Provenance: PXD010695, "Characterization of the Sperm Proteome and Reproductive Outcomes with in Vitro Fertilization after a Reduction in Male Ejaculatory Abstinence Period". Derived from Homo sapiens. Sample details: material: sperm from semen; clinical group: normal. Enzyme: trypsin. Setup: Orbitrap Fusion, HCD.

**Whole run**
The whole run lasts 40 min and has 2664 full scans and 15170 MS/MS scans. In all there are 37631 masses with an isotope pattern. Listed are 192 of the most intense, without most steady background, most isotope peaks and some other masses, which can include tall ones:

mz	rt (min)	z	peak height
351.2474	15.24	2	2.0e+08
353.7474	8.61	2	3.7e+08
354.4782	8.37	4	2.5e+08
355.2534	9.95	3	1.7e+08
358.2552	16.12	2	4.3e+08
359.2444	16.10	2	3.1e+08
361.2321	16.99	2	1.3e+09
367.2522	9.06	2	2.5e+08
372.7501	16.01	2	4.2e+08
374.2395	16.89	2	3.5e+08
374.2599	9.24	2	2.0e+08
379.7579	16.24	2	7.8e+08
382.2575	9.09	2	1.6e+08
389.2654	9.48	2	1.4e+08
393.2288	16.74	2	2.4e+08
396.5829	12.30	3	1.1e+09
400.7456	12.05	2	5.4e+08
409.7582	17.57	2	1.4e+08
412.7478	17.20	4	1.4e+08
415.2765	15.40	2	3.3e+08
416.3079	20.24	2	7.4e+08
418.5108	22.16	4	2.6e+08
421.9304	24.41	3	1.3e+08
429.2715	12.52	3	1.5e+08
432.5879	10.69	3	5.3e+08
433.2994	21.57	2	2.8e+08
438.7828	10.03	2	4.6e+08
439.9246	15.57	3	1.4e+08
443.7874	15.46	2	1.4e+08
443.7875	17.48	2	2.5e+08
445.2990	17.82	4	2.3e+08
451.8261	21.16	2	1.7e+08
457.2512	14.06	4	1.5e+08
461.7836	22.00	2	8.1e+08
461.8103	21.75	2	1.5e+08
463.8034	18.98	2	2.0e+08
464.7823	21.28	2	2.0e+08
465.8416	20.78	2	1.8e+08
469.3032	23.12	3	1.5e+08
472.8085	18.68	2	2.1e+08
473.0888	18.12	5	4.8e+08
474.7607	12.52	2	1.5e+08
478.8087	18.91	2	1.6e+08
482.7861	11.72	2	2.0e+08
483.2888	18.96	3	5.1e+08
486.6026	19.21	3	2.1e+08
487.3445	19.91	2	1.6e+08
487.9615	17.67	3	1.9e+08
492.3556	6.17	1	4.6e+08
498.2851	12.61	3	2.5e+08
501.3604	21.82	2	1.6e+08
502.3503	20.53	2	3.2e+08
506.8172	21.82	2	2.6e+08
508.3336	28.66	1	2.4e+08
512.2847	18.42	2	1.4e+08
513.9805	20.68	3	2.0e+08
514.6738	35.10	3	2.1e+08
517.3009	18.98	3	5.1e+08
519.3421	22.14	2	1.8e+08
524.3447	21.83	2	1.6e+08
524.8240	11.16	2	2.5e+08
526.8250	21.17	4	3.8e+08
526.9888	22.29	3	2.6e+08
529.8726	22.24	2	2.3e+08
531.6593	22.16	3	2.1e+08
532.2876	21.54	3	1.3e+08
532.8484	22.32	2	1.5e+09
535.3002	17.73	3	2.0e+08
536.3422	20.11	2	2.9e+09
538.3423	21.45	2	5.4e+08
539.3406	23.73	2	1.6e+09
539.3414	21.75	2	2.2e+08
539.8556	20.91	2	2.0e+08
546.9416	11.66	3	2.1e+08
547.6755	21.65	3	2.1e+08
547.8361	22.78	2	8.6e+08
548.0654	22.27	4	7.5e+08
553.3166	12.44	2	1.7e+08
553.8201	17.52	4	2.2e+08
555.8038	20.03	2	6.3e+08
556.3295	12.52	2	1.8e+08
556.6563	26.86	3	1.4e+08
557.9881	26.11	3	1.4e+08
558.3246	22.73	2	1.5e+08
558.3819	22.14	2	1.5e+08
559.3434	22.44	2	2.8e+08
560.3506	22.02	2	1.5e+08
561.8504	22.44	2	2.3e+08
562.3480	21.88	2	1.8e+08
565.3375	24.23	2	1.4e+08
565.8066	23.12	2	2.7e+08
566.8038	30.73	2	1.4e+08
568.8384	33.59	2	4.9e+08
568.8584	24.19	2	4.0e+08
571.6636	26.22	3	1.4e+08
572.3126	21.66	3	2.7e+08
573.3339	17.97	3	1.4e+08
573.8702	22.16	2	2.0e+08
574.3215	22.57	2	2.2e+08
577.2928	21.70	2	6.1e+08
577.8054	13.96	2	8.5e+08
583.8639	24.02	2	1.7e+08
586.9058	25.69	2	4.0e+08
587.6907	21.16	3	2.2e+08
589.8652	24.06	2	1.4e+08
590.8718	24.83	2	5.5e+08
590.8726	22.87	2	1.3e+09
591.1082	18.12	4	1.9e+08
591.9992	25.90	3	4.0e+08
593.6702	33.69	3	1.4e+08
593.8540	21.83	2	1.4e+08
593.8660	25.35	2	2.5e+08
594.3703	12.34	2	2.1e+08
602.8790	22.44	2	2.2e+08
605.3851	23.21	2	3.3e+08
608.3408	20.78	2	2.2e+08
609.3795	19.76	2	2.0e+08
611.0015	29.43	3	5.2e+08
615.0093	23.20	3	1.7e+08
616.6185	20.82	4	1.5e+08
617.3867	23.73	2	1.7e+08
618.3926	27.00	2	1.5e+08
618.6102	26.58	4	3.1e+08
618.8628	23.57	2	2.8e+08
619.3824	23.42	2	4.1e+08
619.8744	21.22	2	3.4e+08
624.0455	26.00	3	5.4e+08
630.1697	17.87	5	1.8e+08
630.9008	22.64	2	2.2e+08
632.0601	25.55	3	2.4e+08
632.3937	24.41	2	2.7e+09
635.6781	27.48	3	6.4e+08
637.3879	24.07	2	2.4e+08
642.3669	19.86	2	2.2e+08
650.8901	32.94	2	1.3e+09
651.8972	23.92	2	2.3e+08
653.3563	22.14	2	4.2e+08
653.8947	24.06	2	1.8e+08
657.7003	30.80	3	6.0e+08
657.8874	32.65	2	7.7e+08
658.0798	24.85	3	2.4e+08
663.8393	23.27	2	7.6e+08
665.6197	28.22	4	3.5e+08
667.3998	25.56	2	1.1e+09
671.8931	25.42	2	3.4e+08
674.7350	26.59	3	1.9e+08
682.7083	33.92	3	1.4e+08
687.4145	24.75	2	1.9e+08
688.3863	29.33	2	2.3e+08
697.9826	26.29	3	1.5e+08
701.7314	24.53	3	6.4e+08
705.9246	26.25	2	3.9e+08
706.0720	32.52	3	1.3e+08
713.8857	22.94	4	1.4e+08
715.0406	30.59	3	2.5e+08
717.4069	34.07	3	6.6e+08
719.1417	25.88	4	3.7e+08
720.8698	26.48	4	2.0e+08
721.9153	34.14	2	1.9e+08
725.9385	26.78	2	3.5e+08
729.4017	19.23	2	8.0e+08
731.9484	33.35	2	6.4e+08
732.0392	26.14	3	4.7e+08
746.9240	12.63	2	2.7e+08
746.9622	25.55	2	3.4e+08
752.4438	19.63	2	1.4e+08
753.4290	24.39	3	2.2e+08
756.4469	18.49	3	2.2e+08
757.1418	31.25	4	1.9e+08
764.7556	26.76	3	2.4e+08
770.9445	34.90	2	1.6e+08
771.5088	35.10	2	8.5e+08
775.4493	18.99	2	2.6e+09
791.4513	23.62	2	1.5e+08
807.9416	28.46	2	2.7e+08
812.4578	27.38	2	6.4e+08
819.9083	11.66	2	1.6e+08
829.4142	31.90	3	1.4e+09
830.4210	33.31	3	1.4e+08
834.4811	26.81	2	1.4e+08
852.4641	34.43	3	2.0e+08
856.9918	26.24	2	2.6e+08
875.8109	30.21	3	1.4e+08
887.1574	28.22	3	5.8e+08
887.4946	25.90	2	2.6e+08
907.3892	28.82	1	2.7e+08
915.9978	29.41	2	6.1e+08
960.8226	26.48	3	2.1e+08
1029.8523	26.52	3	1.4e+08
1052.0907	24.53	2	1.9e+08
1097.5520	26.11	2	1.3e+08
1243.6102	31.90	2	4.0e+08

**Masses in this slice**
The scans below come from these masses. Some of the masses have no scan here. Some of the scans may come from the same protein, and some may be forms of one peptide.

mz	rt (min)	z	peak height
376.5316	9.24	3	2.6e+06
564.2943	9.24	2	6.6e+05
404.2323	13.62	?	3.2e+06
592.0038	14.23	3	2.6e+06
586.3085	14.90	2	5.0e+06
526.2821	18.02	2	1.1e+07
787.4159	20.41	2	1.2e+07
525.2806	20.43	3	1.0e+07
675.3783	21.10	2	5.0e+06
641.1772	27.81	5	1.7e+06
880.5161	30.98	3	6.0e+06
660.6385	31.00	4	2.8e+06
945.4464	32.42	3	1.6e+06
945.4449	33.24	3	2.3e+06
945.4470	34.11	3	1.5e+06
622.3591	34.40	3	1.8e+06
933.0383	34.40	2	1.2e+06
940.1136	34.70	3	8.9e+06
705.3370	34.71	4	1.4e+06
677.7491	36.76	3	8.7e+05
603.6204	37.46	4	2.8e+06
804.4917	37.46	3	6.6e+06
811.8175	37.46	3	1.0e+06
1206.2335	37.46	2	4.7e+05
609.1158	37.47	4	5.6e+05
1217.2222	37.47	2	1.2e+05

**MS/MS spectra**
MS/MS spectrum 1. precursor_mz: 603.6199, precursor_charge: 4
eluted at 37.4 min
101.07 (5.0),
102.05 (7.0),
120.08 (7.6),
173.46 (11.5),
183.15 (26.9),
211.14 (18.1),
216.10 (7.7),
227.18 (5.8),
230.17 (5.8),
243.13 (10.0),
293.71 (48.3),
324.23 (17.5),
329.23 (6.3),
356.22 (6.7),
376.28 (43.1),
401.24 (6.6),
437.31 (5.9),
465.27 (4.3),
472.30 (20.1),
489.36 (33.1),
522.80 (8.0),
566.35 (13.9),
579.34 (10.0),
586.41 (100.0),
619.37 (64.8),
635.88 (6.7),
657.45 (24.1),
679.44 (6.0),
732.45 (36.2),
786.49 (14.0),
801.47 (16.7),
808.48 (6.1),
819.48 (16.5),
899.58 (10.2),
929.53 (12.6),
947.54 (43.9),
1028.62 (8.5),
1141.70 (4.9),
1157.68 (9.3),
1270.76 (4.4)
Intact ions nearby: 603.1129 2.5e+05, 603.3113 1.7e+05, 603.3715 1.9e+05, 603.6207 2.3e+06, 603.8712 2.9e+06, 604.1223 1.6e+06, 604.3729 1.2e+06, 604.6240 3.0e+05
Call: [TMT6plex]-EIFLSQPILLELEAPLK[TMT6plex]
Conf.: high
Could also be: -
Protein: Serine/threonine-protein phosphatase PP1-beta catalytic subunit (PPP1CB, P62140) (or a close relative)
Ions assigned:
imm(Q): 101.07
imm(E): 102.05
imm(F): 120.08
PI-28 internal: 183.15
PI internal: 211.14
SQ internal: 216.10
IL internal: 227.18
tag ion: 230.17
LE internal: 243.13
y3^2: 293.71
PIL internal: 324.23
y4^2: 329.23
LLE internal: 356.22
y1: 376.28
PILL internal: 437.31
b2: 472.30
y2: 489.36
PILLE internal: 566.35
y3: 586.41
b3: 619.37
y4: 657.45
PILLEL internal: 679.44
b4: 732.45
y5: 786.49
b5-18: 801.47
b5: 819.48
y6: 899.58
b6-18: 929.53
b6: 947.54
y7: 1028.62
y8: 1141.70
b8: 1157.68
b9: 1270.76

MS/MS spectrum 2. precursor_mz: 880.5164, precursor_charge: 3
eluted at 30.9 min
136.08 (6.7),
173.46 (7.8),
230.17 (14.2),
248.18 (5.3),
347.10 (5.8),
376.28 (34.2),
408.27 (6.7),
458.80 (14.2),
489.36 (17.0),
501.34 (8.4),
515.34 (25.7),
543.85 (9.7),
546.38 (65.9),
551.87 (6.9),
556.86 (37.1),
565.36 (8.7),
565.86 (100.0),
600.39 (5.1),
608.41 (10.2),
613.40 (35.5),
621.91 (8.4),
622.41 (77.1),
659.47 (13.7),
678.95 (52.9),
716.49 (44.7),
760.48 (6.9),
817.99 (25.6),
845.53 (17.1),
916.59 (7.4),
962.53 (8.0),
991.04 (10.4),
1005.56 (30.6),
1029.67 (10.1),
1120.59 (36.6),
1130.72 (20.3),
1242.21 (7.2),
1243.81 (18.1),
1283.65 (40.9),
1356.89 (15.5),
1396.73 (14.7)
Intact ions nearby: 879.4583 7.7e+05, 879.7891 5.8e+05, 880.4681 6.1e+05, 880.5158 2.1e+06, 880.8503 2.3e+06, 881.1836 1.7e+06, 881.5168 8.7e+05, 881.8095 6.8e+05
Call: [TMT6plex]-K[TMT6plex]VETITIIYDC[Carbamidomethyl]EGLGLK[TMT6plex]
Conf.: high
Could also be: -
Protein: SEC14-like protein 2 (SEC14L2, O76054)
Ions assigned:
imm(Y): 136.08
tag ion: 230.17
C[Carbamidomethyl]EG internal: 347.10
y1: 376.28
b3^2: 408.27
b4^2: 458.80
y2: 489.36
b5^2: 515.34
y3: 546.38
b6-18^2: 556.86
b6^2: 565.86
b7-18^2: 613.40
b7^2: 622.41
y4: 659.47
b8^2: 678.95
y5: 716.49
b9^2: 760.48
b10^2: 817.99
y6: 845.53
b4: 916.59
b12^2: 962.53
b13^2: 991.04
y7: 1005.56
b5: 1029.67
y8: 1120.59
b6: 1130.72
b7: 1243.81
y9: 1283.65
b8: 1356.89
y10: 1396.73

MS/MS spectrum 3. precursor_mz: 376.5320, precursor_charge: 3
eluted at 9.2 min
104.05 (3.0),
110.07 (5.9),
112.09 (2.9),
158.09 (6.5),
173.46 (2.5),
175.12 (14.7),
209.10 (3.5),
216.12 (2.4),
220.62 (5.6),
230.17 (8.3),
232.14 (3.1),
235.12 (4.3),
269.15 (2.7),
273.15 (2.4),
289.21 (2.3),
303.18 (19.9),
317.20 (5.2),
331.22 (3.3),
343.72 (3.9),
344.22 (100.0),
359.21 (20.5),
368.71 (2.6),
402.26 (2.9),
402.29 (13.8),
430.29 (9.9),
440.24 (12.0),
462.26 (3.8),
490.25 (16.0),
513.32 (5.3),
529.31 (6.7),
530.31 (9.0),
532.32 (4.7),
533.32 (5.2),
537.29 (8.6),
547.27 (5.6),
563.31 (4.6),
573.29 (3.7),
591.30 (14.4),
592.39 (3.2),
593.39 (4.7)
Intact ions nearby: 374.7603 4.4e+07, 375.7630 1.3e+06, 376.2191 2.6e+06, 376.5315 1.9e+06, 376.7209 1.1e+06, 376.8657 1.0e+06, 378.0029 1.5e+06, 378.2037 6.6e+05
Call: [TMT6plex]-EMTPHAGR
Conf.: high
Could also be: -
Protein: Ciliary microtubule-associated protein 3 (CIMAP3, Q8TCI5)
Ions assigned:
imm(M): 104.05
imm(H): 110.07
imm(R-17): 112.09
y1-17: 158.09
y1: 175.12
HA internal: 209.10
y4^2: 220.62
tag ion: 230.17
y2: 232.14
PH internal: 235.12
y5^2: 269.15
y3: 303.18
a1: 331.22
b1: 359.21
y4: 440.24
a2: 462.26
b2: 490.25
y5: 537.29
a3: 563.31
b3-18: 573.29
b3: 591.30

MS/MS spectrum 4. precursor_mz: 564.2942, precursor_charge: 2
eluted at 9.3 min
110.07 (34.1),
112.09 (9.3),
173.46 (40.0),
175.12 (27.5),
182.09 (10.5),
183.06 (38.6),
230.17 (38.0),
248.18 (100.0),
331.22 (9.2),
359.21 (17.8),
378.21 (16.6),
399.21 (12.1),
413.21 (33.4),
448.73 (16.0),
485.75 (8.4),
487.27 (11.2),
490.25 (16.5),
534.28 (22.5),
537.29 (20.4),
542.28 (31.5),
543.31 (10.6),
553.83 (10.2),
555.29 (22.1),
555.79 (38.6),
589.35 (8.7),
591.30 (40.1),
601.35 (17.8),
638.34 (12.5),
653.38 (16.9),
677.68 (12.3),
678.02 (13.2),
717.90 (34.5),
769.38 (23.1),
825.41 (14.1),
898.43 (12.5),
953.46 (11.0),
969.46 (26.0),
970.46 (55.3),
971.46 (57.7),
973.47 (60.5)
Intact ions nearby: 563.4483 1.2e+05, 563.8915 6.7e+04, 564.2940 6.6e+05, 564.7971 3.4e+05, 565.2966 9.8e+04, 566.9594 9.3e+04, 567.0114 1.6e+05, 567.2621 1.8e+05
The same neutral mass as scan 3, at another charge and at about the same time. The peaks in common include that scan's b1, b2, b3, y1 and y5.
Call: [TMT6plex]-EMTPHAGR
Conf.: high
Could also be: -
Protein: Ciliary microtubule-associated protein 3 (CIMAP3, Q8TCI5)
Ions assigned:
imm(H): 110.07
imm(R-17): 112.09
y1: 175.12
tag ion: 230.17
a1: 331.22
b1: 359.21
b5^2: 413.21
b6^2: 448.73
b2: 490.25
y5: 537.29
precursor-18^2: 555.29
precursor-17^2: 555.79
b3: 591.30
y6: 638.34
y7: 769.38
b5: 825.41

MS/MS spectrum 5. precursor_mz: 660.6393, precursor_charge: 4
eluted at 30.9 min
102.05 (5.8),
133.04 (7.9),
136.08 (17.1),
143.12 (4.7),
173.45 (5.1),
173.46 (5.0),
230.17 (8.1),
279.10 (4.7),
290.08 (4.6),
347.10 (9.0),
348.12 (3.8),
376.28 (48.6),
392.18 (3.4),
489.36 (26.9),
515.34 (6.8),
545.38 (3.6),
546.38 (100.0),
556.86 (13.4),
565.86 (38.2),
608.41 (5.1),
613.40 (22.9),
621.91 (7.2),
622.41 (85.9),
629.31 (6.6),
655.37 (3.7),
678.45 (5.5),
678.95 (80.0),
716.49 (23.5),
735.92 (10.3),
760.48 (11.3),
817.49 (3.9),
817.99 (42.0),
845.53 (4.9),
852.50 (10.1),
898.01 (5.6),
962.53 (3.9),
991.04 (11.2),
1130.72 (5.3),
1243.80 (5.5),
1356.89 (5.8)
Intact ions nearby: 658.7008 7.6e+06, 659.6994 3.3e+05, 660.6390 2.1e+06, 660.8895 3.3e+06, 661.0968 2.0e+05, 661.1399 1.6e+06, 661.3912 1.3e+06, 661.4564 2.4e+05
The same neutral mass as scan 2, at another charge and at about the same time. The peaks in common include scan 2's b10^2, b12^2, b13^2, y1, y2, y3, y5 and y6.
Call: [TMT6plex]-K[TMT6plex]VETITIIYDC[Carbamidomethyl]EGLGLK[TMT6plex]
Conf.: high
Could also be: -
Protein: SEC14-like protein 2 (SEC14L2, O76054)
Ions assigned:
imm(E): 102.05
imm(C(cam)): 133.04
imm(Y): 136.08
tag ion: 230.17
YD internal: 279.10
C[Carbamidomethyl]E internal: 290.08
C[Carbamidomethyl]EG internal: 347.10
y1: 376.28
IYD internal: 392.18
y2: 489.36
b5^2: 515.34
y3: 546.38
b6-18^2: 556.86
b6^2: 565.86
b7-18^2: 613.40
b7^2: 622.41
b8^2: 678.95
y5: 716.49
b9^2: 760.48
b10^2: 817.99
y6: 845.53
b11^2: 898.01
b12^2: 962.53
b13^2: 991.04
b6: 1130.72
b7: 1243.80
b8: 1356.89

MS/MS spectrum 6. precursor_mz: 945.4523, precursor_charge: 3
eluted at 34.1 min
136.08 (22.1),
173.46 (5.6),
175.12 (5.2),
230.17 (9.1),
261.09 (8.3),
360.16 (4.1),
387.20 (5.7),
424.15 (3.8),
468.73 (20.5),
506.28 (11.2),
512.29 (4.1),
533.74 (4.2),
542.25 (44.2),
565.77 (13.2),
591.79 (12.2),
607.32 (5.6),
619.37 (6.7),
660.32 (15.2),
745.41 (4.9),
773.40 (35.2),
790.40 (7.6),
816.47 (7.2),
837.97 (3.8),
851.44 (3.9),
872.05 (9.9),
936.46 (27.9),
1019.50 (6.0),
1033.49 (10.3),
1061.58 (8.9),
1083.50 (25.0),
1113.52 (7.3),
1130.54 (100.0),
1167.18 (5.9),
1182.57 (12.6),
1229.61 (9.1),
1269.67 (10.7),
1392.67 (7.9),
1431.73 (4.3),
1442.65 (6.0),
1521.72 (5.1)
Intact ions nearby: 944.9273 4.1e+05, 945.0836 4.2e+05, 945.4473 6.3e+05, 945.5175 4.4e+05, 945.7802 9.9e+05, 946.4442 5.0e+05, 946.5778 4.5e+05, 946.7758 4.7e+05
Call: [TMT6plex]-DNSNLYM[Oxidation]VMEYVPGGEMFSHLR
Conf.: fairly high
Could also be: -
Protein: cAMP-dependent protein kinase catalytic subunit alpha (PRKACA, P17612) (or a close relative)
Ions assigned:
imm(Y): 136.08
y1: 175.12
tag ion: 230.17
ME internal: 261.09
VME internal: 360.16
MEY internal: 424.15
y4: 512.29
y10^2: 565.77
b4: 660.32
a5: 745.41
b5: 773.40
y6: 790.40
b6: 936.46
b7-64: 1019.50
y9: 1033.49
b7: 1083.50
y10-17: 1113.52
y10: 1130.54
b8: 1182.57
y11: 1229.61
y12: 1392.67
b10: 1442.65
y13: 1521.72

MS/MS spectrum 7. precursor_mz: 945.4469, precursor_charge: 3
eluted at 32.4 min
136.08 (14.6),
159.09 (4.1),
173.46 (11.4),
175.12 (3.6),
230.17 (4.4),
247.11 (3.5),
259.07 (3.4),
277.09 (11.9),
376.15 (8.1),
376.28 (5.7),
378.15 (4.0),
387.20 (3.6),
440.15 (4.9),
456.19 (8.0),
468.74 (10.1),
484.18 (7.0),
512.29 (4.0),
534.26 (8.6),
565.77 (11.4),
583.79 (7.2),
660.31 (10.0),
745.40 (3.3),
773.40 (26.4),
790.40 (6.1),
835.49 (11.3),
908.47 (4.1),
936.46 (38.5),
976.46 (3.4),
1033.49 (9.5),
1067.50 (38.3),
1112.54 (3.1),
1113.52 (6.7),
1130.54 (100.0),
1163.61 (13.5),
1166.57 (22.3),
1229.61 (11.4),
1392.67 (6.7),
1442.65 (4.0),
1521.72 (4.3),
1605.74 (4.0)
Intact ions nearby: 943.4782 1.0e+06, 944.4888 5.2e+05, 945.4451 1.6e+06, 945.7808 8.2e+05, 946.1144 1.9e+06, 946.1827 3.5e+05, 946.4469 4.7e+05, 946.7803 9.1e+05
The same precursor as scan 6, but 2 min earlier. A modification may sit on another residue here, which would move the fragments between the two sites. Recurring here: scan 6's y4, y6, y9, y10, y10^2, y11, y12 and y13.
Call: [TMT6plex]-DNSNLYMVM[Oxidation]EYVPGGEMFSHLR
Conf.: high
Could also be: -
Protein: cAMP-dependent protein kinase catalytic subunit alpha (PRKACA, P17612) (or a close relative)
Ions assigned:
imm(Y): 136.08
y1: 175.12
tag ion: 230.17
VM[Oxidation] internal: 247.11
M[Oxidation]E-18 internal: 259.07
M[Oxidation]E internal: 277.09
VM[Oxidation]E internal: 376.15
MVM[Oxidation] internal: 378.15
M[Oxidation]EY internal: 440.15
y4: 512.29
y10^2: 565.77
b4: 660.31
a5: 745.40
b5: 773.40
y6: 790.40
a6: 908.47
b6: 936.46
y8: 976.46
y9: 1033.49
b7: 1067.50
y10-18: 1112.54
y10-17: 1113.52
y10: 1130.54
b8: 1166.57
y11: 1229.61
y12: 1392.67
b10: 1442.65
y13: 1521.72

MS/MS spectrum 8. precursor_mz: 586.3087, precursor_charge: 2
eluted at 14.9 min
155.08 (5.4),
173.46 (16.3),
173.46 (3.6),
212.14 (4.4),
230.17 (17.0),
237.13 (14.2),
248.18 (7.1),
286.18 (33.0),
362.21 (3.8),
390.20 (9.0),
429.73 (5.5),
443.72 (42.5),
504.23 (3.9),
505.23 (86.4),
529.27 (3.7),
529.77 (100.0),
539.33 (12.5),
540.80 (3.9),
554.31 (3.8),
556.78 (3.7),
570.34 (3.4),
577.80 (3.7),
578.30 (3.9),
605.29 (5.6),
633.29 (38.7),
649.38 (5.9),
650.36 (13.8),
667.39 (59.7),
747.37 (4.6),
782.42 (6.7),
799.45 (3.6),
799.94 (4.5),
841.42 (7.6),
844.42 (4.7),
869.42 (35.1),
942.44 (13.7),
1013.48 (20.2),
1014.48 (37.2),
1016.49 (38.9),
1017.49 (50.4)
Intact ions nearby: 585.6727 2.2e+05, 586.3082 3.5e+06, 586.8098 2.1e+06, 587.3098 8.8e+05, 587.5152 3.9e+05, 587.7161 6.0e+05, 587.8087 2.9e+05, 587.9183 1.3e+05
Call: [TMT6plex]-C[Carbamidomethyl]DQPRPGL
Conf.: fairly high
Could also be: -
Protein: Sperm microtubule associated protein 2 (SPMAP2, Q9P2T0)
Ions assigned:
PG internal: 155.08
tag ion: 230.17
y3: 286.18
a1: 362.21
b1: 390.20
b5^2: 443.72
b2: 505.23
y5: 539.33
precursor-17^2: 577.80
precursor-17^2 M+1: 578.30
a3: 605.29
b3: 633.29
y6-17: 650.36
y6: 667.39
y7: 782.42
b5-17: 869.42

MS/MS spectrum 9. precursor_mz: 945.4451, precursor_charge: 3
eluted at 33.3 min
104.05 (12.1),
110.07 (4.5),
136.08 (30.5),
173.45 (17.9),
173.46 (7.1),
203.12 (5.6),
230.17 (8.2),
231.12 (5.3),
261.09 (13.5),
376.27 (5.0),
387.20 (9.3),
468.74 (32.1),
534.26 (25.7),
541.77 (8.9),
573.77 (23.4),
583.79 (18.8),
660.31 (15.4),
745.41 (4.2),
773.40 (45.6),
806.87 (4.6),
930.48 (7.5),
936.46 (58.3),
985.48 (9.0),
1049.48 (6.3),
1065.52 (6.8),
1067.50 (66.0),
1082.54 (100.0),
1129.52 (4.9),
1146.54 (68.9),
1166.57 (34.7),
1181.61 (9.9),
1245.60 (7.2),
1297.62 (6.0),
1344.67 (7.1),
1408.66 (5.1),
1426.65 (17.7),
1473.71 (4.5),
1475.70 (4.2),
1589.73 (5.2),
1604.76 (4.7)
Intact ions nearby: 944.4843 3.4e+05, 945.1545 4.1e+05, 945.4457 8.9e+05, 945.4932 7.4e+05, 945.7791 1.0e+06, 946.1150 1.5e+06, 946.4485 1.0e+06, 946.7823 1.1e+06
Same precursor as scan 7. A modification may sit on another residue here, which would move the fragments between the two sites. Shared peaks include scan 7's b4, b5, b6, b7 and b8.
Call: [TMT6plex]-DNSNLYMVMEYVPGGEM[Oxidation]FSHLR
Conf.: fairly high
Could also be: -
Protein: cAMP-dependent protein kinase catalytic subunit alpha (PRKACA, P17612) (or a close relative)
Ions assigned:
imm(M): 104.05
imm(H): 110.07
imm(Y): 136.08
MV-28 internal: 203.12
tag ion: 230.17
MV internal: 231.12
ME internal: 261.09
y10-64^2: 541.77
y10^2: 573.77
b4: 660.31
a5: 745.41
b5: 773.40
b6: 936.46
y9-64: 985.48
y9: 1049.48
b7: 1067.50
y10-64: 1082.54
y10: 1146.54
b8: 1166.57
y11-64: 1181.61
y11: 1245.60
b9: 1297.62
y12-64: 1344.67
y12: 1408.66
b10: 1426.65
y13-64: 1473.71
b11: 1589.73
y14-64: 1604.76

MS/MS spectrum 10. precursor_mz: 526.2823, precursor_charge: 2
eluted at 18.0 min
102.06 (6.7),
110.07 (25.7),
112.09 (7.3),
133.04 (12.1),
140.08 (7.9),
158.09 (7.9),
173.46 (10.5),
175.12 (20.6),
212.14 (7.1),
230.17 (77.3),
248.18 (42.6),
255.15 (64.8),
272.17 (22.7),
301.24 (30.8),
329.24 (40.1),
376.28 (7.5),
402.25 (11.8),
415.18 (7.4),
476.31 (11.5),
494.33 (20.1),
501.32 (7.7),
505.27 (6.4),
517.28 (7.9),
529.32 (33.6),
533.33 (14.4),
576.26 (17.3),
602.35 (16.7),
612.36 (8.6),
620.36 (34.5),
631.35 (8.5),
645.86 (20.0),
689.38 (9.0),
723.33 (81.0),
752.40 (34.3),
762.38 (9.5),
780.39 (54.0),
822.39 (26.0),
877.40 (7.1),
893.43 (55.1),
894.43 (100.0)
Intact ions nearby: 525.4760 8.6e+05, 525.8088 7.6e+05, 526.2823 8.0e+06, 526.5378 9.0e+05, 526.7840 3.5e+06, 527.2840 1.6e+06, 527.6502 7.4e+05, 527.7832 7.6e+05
Call: [TMT6plex]-VFGSC[Carbamidomethyl]PR
Conf.: high
Could also be: -
Protein: Proteasome assembly chaperone 1 (PSMG1, O95456)
Ions assigned:
imm(R-17): 112.09
imm(C(cam)): 133.04
y1-17: 158.09
y1: 175.12
tag ion: 230.17
y2-17: 255.15
y2: 272.17
a1: 301.24
b1: 329.24
y3-17: 415.18
b2: 476.31
precursor-18^2: 517.28
b3: 533.33
y5: 576.26
b4-18: 602.35
b4: 620.36
y6: 723.33
a5: 752.40
b5-18: 762.38
b5: 780.39

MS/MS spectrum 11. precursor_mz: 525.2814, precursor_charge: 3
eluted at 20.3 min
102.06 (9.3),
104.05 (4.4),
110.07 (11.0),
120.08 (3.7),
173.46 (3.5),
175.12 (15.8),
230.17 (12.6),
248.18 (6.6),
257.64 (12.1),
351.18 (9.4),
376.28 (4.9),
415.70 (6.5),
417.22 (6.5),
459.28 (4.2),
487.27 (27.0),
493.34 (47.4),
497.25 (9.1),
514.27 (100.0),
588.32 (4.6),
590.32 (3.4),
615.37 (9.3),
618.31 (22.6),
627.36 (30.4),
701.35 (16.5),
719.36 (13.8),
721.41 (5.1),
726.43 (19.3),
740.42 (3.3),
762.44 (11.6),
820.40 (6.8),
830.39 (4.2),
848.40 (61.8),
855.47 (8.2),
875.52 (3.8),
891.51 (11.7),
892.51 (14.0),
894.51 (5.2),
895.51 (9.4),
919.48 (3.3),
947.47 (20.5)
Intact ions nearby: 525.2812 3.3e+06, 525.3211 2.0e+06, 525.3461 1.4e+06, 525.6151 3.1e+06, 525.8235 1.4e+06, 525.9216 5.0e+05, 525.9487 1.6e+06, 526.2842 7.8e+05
Call: [TMT6plex]-AGEMTEVLPNQR
Conf.: high
Could also be: -
Protein: SEC14-like protein 2 (SEC14L2, O76054)
Ions assigned:
imm(E): 102.06
imm(M): 104.05
y1: 175.12
tag ion: 230.17
y4^2: 257.64
y3: 417.22
a3: 459.28
b3: 487.27
y4-17: 497.25
y4: 514.27
a4: 590.32
b4: 618.31
y5: 627.36
b5-18: 701.35
b5: 719.36
y6: 726.43
b6-18: 830.39
b6: 848.40
y7: 855.47
a7: 919.48
b7: 947.47

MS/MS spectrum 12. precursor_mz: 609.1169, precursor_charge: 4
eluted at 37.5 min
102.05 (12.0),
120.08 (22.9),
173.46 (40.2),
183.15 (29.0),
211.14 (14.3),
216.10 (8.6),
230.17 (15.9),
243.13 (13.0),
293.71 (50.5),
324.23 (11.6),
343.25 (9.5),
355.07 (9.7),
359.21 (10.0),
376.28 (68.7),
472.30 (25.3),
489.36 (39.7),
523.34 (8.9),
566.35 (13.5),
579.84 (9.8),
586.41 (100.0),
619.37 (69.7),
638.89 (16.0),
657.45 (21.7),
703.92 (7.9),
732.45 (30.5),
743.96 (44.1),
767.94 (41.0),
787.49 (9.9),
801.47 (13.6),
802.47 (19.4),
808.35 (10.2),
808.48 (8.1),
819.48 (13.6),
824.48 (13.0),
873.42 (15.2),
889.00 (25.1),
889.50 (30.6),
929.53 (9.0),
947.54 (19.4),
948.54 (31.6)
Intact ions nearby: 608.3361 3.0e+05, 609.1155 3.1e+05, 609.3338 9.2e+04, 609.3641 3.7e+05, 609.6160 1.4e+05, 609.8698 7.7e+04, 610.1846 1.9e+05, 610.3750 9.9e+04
Relative to scan 1, this peptide measures about 21.99 Da heavier. Recurring here: scan 1's b4, b5, b6, y1, y2, y3, y3^2 and y4.
Call: [TMT6plex]-EIFLSQPILLELEAPLK[TMT6plex], carrying a sodium ion in place of a proton (+21.982 Da) at an undetermined site
Conf.: fairly high
Could also be: -
Protein: Serine/threonine-protein phosphatase PP1-beta catalytic subunit (PPP1CB, P62140) (or a close relative)
Ions assigned:
imm(E): 102.05
imm(F): 120.08
PI-28 internal: 183.15
PI internal: 211.14
SQ internal: 216.10
tag ion: 230.17
LE internal: 243.13
y3^2: 293.71
PIL internal: 324.23
b1: 359.21
y1: 376.28
b2: 472.30
y2: 489.36
y3: 586.41
b3: 619.37
y9^2: 638.89
y4: 657.45
b4: 732.45
y11^2: 743.96
b5-18: 801.47
b5: 819.48
b6-18: 929.53
b6: 947.54

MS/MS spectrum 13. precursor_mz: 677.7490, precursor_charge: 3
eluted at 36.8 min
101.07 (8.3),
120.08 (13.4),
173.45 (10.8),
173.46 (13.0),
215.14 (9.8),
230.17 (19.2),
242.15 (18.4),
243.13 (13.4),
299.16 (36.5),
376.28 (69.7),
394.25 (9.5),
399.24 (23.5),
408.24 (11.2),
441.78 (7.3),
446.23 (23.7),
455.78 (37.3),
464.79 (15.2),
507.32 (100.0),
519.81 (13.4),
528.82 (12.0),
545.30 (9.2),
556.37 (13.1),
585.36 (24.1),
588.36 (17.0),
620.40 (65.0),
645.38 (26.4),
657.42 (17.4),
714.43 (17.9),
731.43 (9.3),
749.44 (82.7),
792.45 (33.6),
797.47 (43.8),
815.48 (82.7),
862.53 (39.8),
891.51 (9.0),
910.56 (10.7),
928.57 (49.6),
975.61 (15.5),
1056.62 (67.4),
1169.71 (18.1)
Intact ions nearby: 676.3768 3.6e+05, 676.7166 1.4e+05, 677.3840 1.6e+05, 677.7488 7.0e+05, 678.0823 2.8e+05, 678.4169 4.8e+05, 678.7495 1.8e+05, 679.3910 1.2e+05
Call: [TMT6plex]-VNLTGTIQLLEIMK[TMT6plex]
Conf.: high
Could also be: -
Protein: UDP-glucose 4-epimerase (GALE, Q14376)
Ions assigned:
imm(Q): 101.07
LT internal: 215.14
tag ion: 230.17
IQ internal: 242.15
LE internal: 243.13
y1: 376.28
y2: 507.32
b3: 556.37
y3: 620.40
b4: 657.42
b5: 714.43
y4-18: 731.43
y4: 749.44
b6-18: 797.47
b6: 815.48
y5: 862.53
b7-18: 910.56
b7: 928.57
y6: 975.61
b8: 1056.62
b9: 1169.71

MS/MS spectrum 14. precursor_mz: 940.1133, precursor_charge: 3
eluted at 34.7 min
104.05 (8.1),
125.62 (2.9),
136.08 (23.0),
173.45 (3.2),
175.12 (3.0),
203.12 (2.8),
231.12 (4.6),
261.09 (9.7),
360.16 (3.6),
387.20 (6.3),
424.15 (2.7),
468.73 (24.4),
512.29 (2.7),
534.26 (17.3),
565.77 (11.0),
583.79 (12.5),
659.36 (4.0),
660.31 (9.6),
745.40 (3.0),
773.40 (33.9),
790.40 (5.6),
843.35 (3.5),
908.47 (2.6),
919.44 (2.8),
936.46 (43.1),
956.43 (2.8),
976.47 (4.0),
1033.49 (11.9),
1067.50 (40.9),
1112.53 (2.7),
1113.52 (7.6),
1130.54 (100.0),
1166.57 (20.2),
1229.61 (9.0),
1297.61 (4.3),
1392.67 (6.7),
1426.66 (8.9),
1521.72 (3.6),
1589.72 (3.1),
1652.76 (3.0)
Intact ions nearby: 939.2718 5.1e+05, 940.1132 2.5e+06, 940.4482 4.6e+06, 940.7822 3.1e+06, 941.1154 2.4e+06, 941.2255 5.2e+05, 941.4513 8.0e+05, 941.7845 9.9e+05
Compared with scan 9, this peptide measures about 16.00 Da lighter. Shared peaks include scan 9's b4, b5, b6, b7, b8, b9, b10 and b11. Moved by the same mass, divided by the ion's charge: that scan's y9 to 1033.49, y10 to 1130.54, y10^2 to 565.77, y11 to 1229.61, y12 to 1392.67.
Call: [TMT6plex]-DNSNLYMVMEYVPGGEMFSHLR
Conf.: high
Could also be: -
Protein: cAMP-dependent protein kinase catalytic subunit alpha (PRKACA, P17612) (or a close relative)
Ions assigned:
imm(M): 104.05
imm(Y): 136.08
y1: 175.12
MV-28 internal: 203.12
MV internal: 231.12
ME internal: 261.09
VME internal: 360.16
MEY internal: 424.15
y4: 512.29
y10^2: 565.77
y5: 659.36
b4: 660.31
a5: 745.40
b5: 773.40
y6: 790.40
a6: 908.47
y7: 919.44
b6: 936.46
y8: 976.47
y9: 1033.49
b7: 1067.50
y10-18: 1112.53
y10-17: 1113.52
y10: 1130.54
b8: 1166.57
y11: 1229.61
b9: 1297.61
y12: 1392.67
b10: 1426.66
y13: 1521.72
b11: 1589.72
y14: 1652.76

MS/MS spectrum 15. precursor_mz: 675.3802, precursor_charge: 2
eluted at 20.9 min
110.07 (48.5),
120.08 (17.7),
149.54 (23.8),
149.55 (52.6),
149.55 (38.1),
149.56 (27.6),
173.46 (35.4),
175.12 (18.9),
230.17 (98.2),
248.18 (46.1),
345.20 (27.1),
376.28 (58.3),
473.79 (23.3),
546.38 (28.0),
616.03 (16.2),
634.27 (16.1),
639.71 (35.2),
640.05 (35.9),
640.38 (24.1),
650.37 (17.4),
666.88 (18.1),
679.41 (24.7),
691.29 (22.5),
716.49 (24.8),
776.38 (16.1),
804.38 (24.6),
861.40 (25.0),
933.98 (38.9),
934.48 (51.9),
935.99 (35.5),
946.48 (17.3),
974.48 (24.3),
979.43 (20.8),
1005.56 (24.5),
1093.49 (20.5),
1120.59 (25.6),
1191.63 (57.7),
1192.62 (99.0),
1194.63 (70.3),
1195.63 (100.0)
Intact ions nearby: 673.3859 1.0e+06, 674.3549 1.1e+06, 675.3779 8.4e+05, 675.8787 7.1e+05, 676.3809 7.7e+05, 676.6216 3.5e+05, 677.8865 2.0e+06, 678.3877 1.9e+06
Against scan 2, the neutral mass is about 1289.78 Da lighter. Shared peaks include scan 2's y1, y3, y5 and y7.
Call: [TMT6plex]-DC[Carbamidomethyl]EGLGLK[TMT6plex]
Conf.: high
Could also be: -
Protein: SEC14-like protein 2 (SEC14L2, O76054) (or a close relative)
Ions assigned:
tag ion: 230.17
b1: 345.20
y1: 376.28
y3: 546.38
b3: 634.27
b4: 691.29
y5: 716.49
a5: 776.38
b5: 804.38
b6: 861.40
a7: 946.48
b7: 974.48
y7: 1005.56

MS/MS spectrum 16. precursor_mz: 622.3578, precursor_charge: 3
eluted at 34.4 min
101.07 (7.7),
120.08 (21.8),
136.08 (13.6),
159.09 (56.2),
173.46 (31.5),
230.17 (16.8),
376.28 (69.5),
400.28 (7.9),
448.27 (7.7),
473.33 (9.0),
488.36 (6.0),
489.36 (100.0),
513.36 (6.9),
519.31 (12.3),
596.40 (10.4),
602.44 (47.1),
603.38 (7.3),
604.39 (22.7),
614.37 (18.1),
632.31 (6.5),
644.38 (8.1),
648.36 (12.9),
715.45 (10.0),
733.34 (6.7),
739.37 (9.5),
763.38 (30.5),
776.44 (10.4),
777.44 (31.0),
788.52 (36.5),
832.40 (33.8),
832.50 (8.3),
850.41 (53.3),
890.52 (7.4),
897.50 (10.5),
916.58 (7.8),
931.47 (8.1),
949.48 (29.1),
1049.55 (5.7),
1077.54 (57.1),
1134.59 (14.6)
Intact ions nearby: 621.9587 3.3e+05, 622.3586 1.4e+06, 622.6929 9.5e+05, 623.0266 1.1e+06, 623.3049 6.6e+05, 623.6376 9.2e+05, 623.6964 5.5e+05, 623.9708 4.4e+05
Call: [TMT6plex]-FAAEDSVQWLLK[TMT6plex]
Conf.: high
Could also be: -
Protein: Protein phosphatase 1 regulatory subunit 36 (PPP1R36, Q96LQ0)
Ions assigned:
imm(Q): 101.07
imm(F): 120.08
imm(W): 159.09
tag ion: 230.17
y1: 376.28
b2: 448.27
y2: 489.36
b3: 519.31
y3: 602.44
b4: 648.36
b5: 763.38
y4: 788.52
b6-18: 832.40
b6: 850.41
y5: 916.58
b7-18: 931.47
b7: 949.48
a8: 1049.55
b8: 1077.54

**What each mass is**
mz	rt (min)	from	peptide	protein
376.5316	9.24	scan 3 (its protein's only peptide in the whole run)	[TMT6plex]-EMTPHAGR	CIMAP3 (rests on one peptide)
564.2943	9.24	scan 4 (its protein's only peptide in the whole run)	[TMT6plex]-EMTPHAGR	CIMAP3 (rests on one peptide)
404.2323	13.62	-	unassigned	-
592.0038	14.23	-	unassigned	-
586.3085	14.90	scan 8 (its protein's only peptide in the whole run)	[TMT6plex]-C[Carbamidomethyl]DQPRPGL	SPMAP2 (rests on one peptide)
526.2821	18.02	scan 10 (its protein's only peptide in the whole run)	[TMT6plex]-VFGSC[Carbamidomethyl]PR	PSMG1 (rests on one peptide)
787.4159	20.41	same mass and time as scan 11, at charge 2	[TMT6plex]-AGEMTEVLPNQR	SEC14L2
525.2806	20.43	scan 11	[TMT6plex]-AGEMTEVLPNQR	SEC14L2
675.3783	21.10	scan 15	[TMT6plex]-DC[Carbamidomethyl]EGLGLK[TMT6plex]	SEC14L2 (or a close relative)
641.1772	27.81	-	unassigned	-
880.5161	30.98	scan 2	[TMT6plex]-K[TMT6plex]VETITIIYDC[Carbamidomethyl]EGLGLK[TMT6plex]	SEC14L2
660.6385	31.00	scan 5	[TMT6plex]-K[TMT6plex]VETITIIYDC[Carbamidomethyl]EGLGLK[TMT6plex]	SEC14L2
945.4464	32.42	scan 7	[TMT6plex]-DNSNLYMVM[Oxidation]EYVPGGEMFSHLR	PRKACA (or a close relative)
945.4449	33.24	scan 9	[TMT6plex]-DNSNLYMVMEYVPGGEM[Oxidation]FSHLR	PRKACA (or a close relative)
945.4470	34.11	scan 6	[TMT6plex]-DNSNLYM[Oxidation]VMEYVPGGEMFSHLR	PRKACA (or a close relative)
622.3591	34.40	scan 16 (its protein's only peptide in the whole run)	[TMT6plex]-FAAEDSVQWLLK[TMT6plex]	PPP1R36 (rests on one peptide)
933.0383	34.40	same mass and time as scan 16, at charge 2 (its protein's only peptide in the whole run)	[TMT6plex]-FAAEDSVQWLLK[TMT6plex]	PPP1R36 (rests on one peptide)
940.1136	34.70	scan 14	[TMT6plex]-DNSNLYMVMEYVPGGEMFSHLR	PRKACA (or a close relative)
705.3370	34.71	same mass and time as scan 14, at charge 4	[TMT6plex]-DNSNLYMVMEYVPGGEMFSHLR	PRKACA (or a close relative)
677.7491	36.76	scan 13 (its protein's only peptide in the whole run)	[TMT6plex]-VNLTGTIQLLEIMK[TMT6plex]	GALE (rests on one peptide)
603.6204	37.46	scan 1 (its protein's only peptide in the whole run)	[TMT6plex]-EIFLSQPILLELEAPLK[TMT6plex]	PPP1CB (or a close relative) (rests on one peptide)
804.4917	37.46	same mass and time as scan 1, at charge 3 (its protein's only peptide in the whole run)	[TMT6plex]-EIFLSQPILLELEAPLK[TMT6plex]	PPP1CB (or a close relative) (rests on one peptide)
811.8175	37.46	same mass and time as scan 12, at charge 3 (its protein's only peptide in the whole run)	[TMT6plex]-EIFLSQPILLELEAPLK[TMT6plex] and a sodium ion in place of a proton (+21.982 Da), position not fixed by the fragments	PPP1CB (or a close relative) (rests on one peptide)
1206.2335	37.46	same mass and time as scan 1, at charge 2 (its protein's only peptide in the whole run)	[TMT6plex]-EIFLSQPILLELEAPLK[TMT6plex]	PPP1CB (or a close relative) (rests on one peptide)
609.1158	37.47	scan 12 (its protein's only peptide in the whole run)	[TMT6plex]-EIFLSQPILLELEAPLK[TMT6plex] plus a sodium ion in place of a proton (+21.982 Da), site not determined	PPP1CB (or a close relative) (rests on one peptide)
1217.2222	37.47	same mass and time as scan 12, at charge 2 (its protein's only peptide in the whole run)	[TMT6plex]-EIFLSQPILLELEAPLK[TMT6plex] + a sodium ion in place of a proton (+21.982 Da) (site open)	PPP1CB (or a close relative) (rests on one peptide)

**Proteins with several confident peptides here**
- Scans 2, 5, 11 and 15: 3 peptides of SEC14-like protein 2 (SEC14L2, O76054). These scans cover residues 145-161 and 330-341 of its 403 residues. 1 of the peptides could also come from a close relative.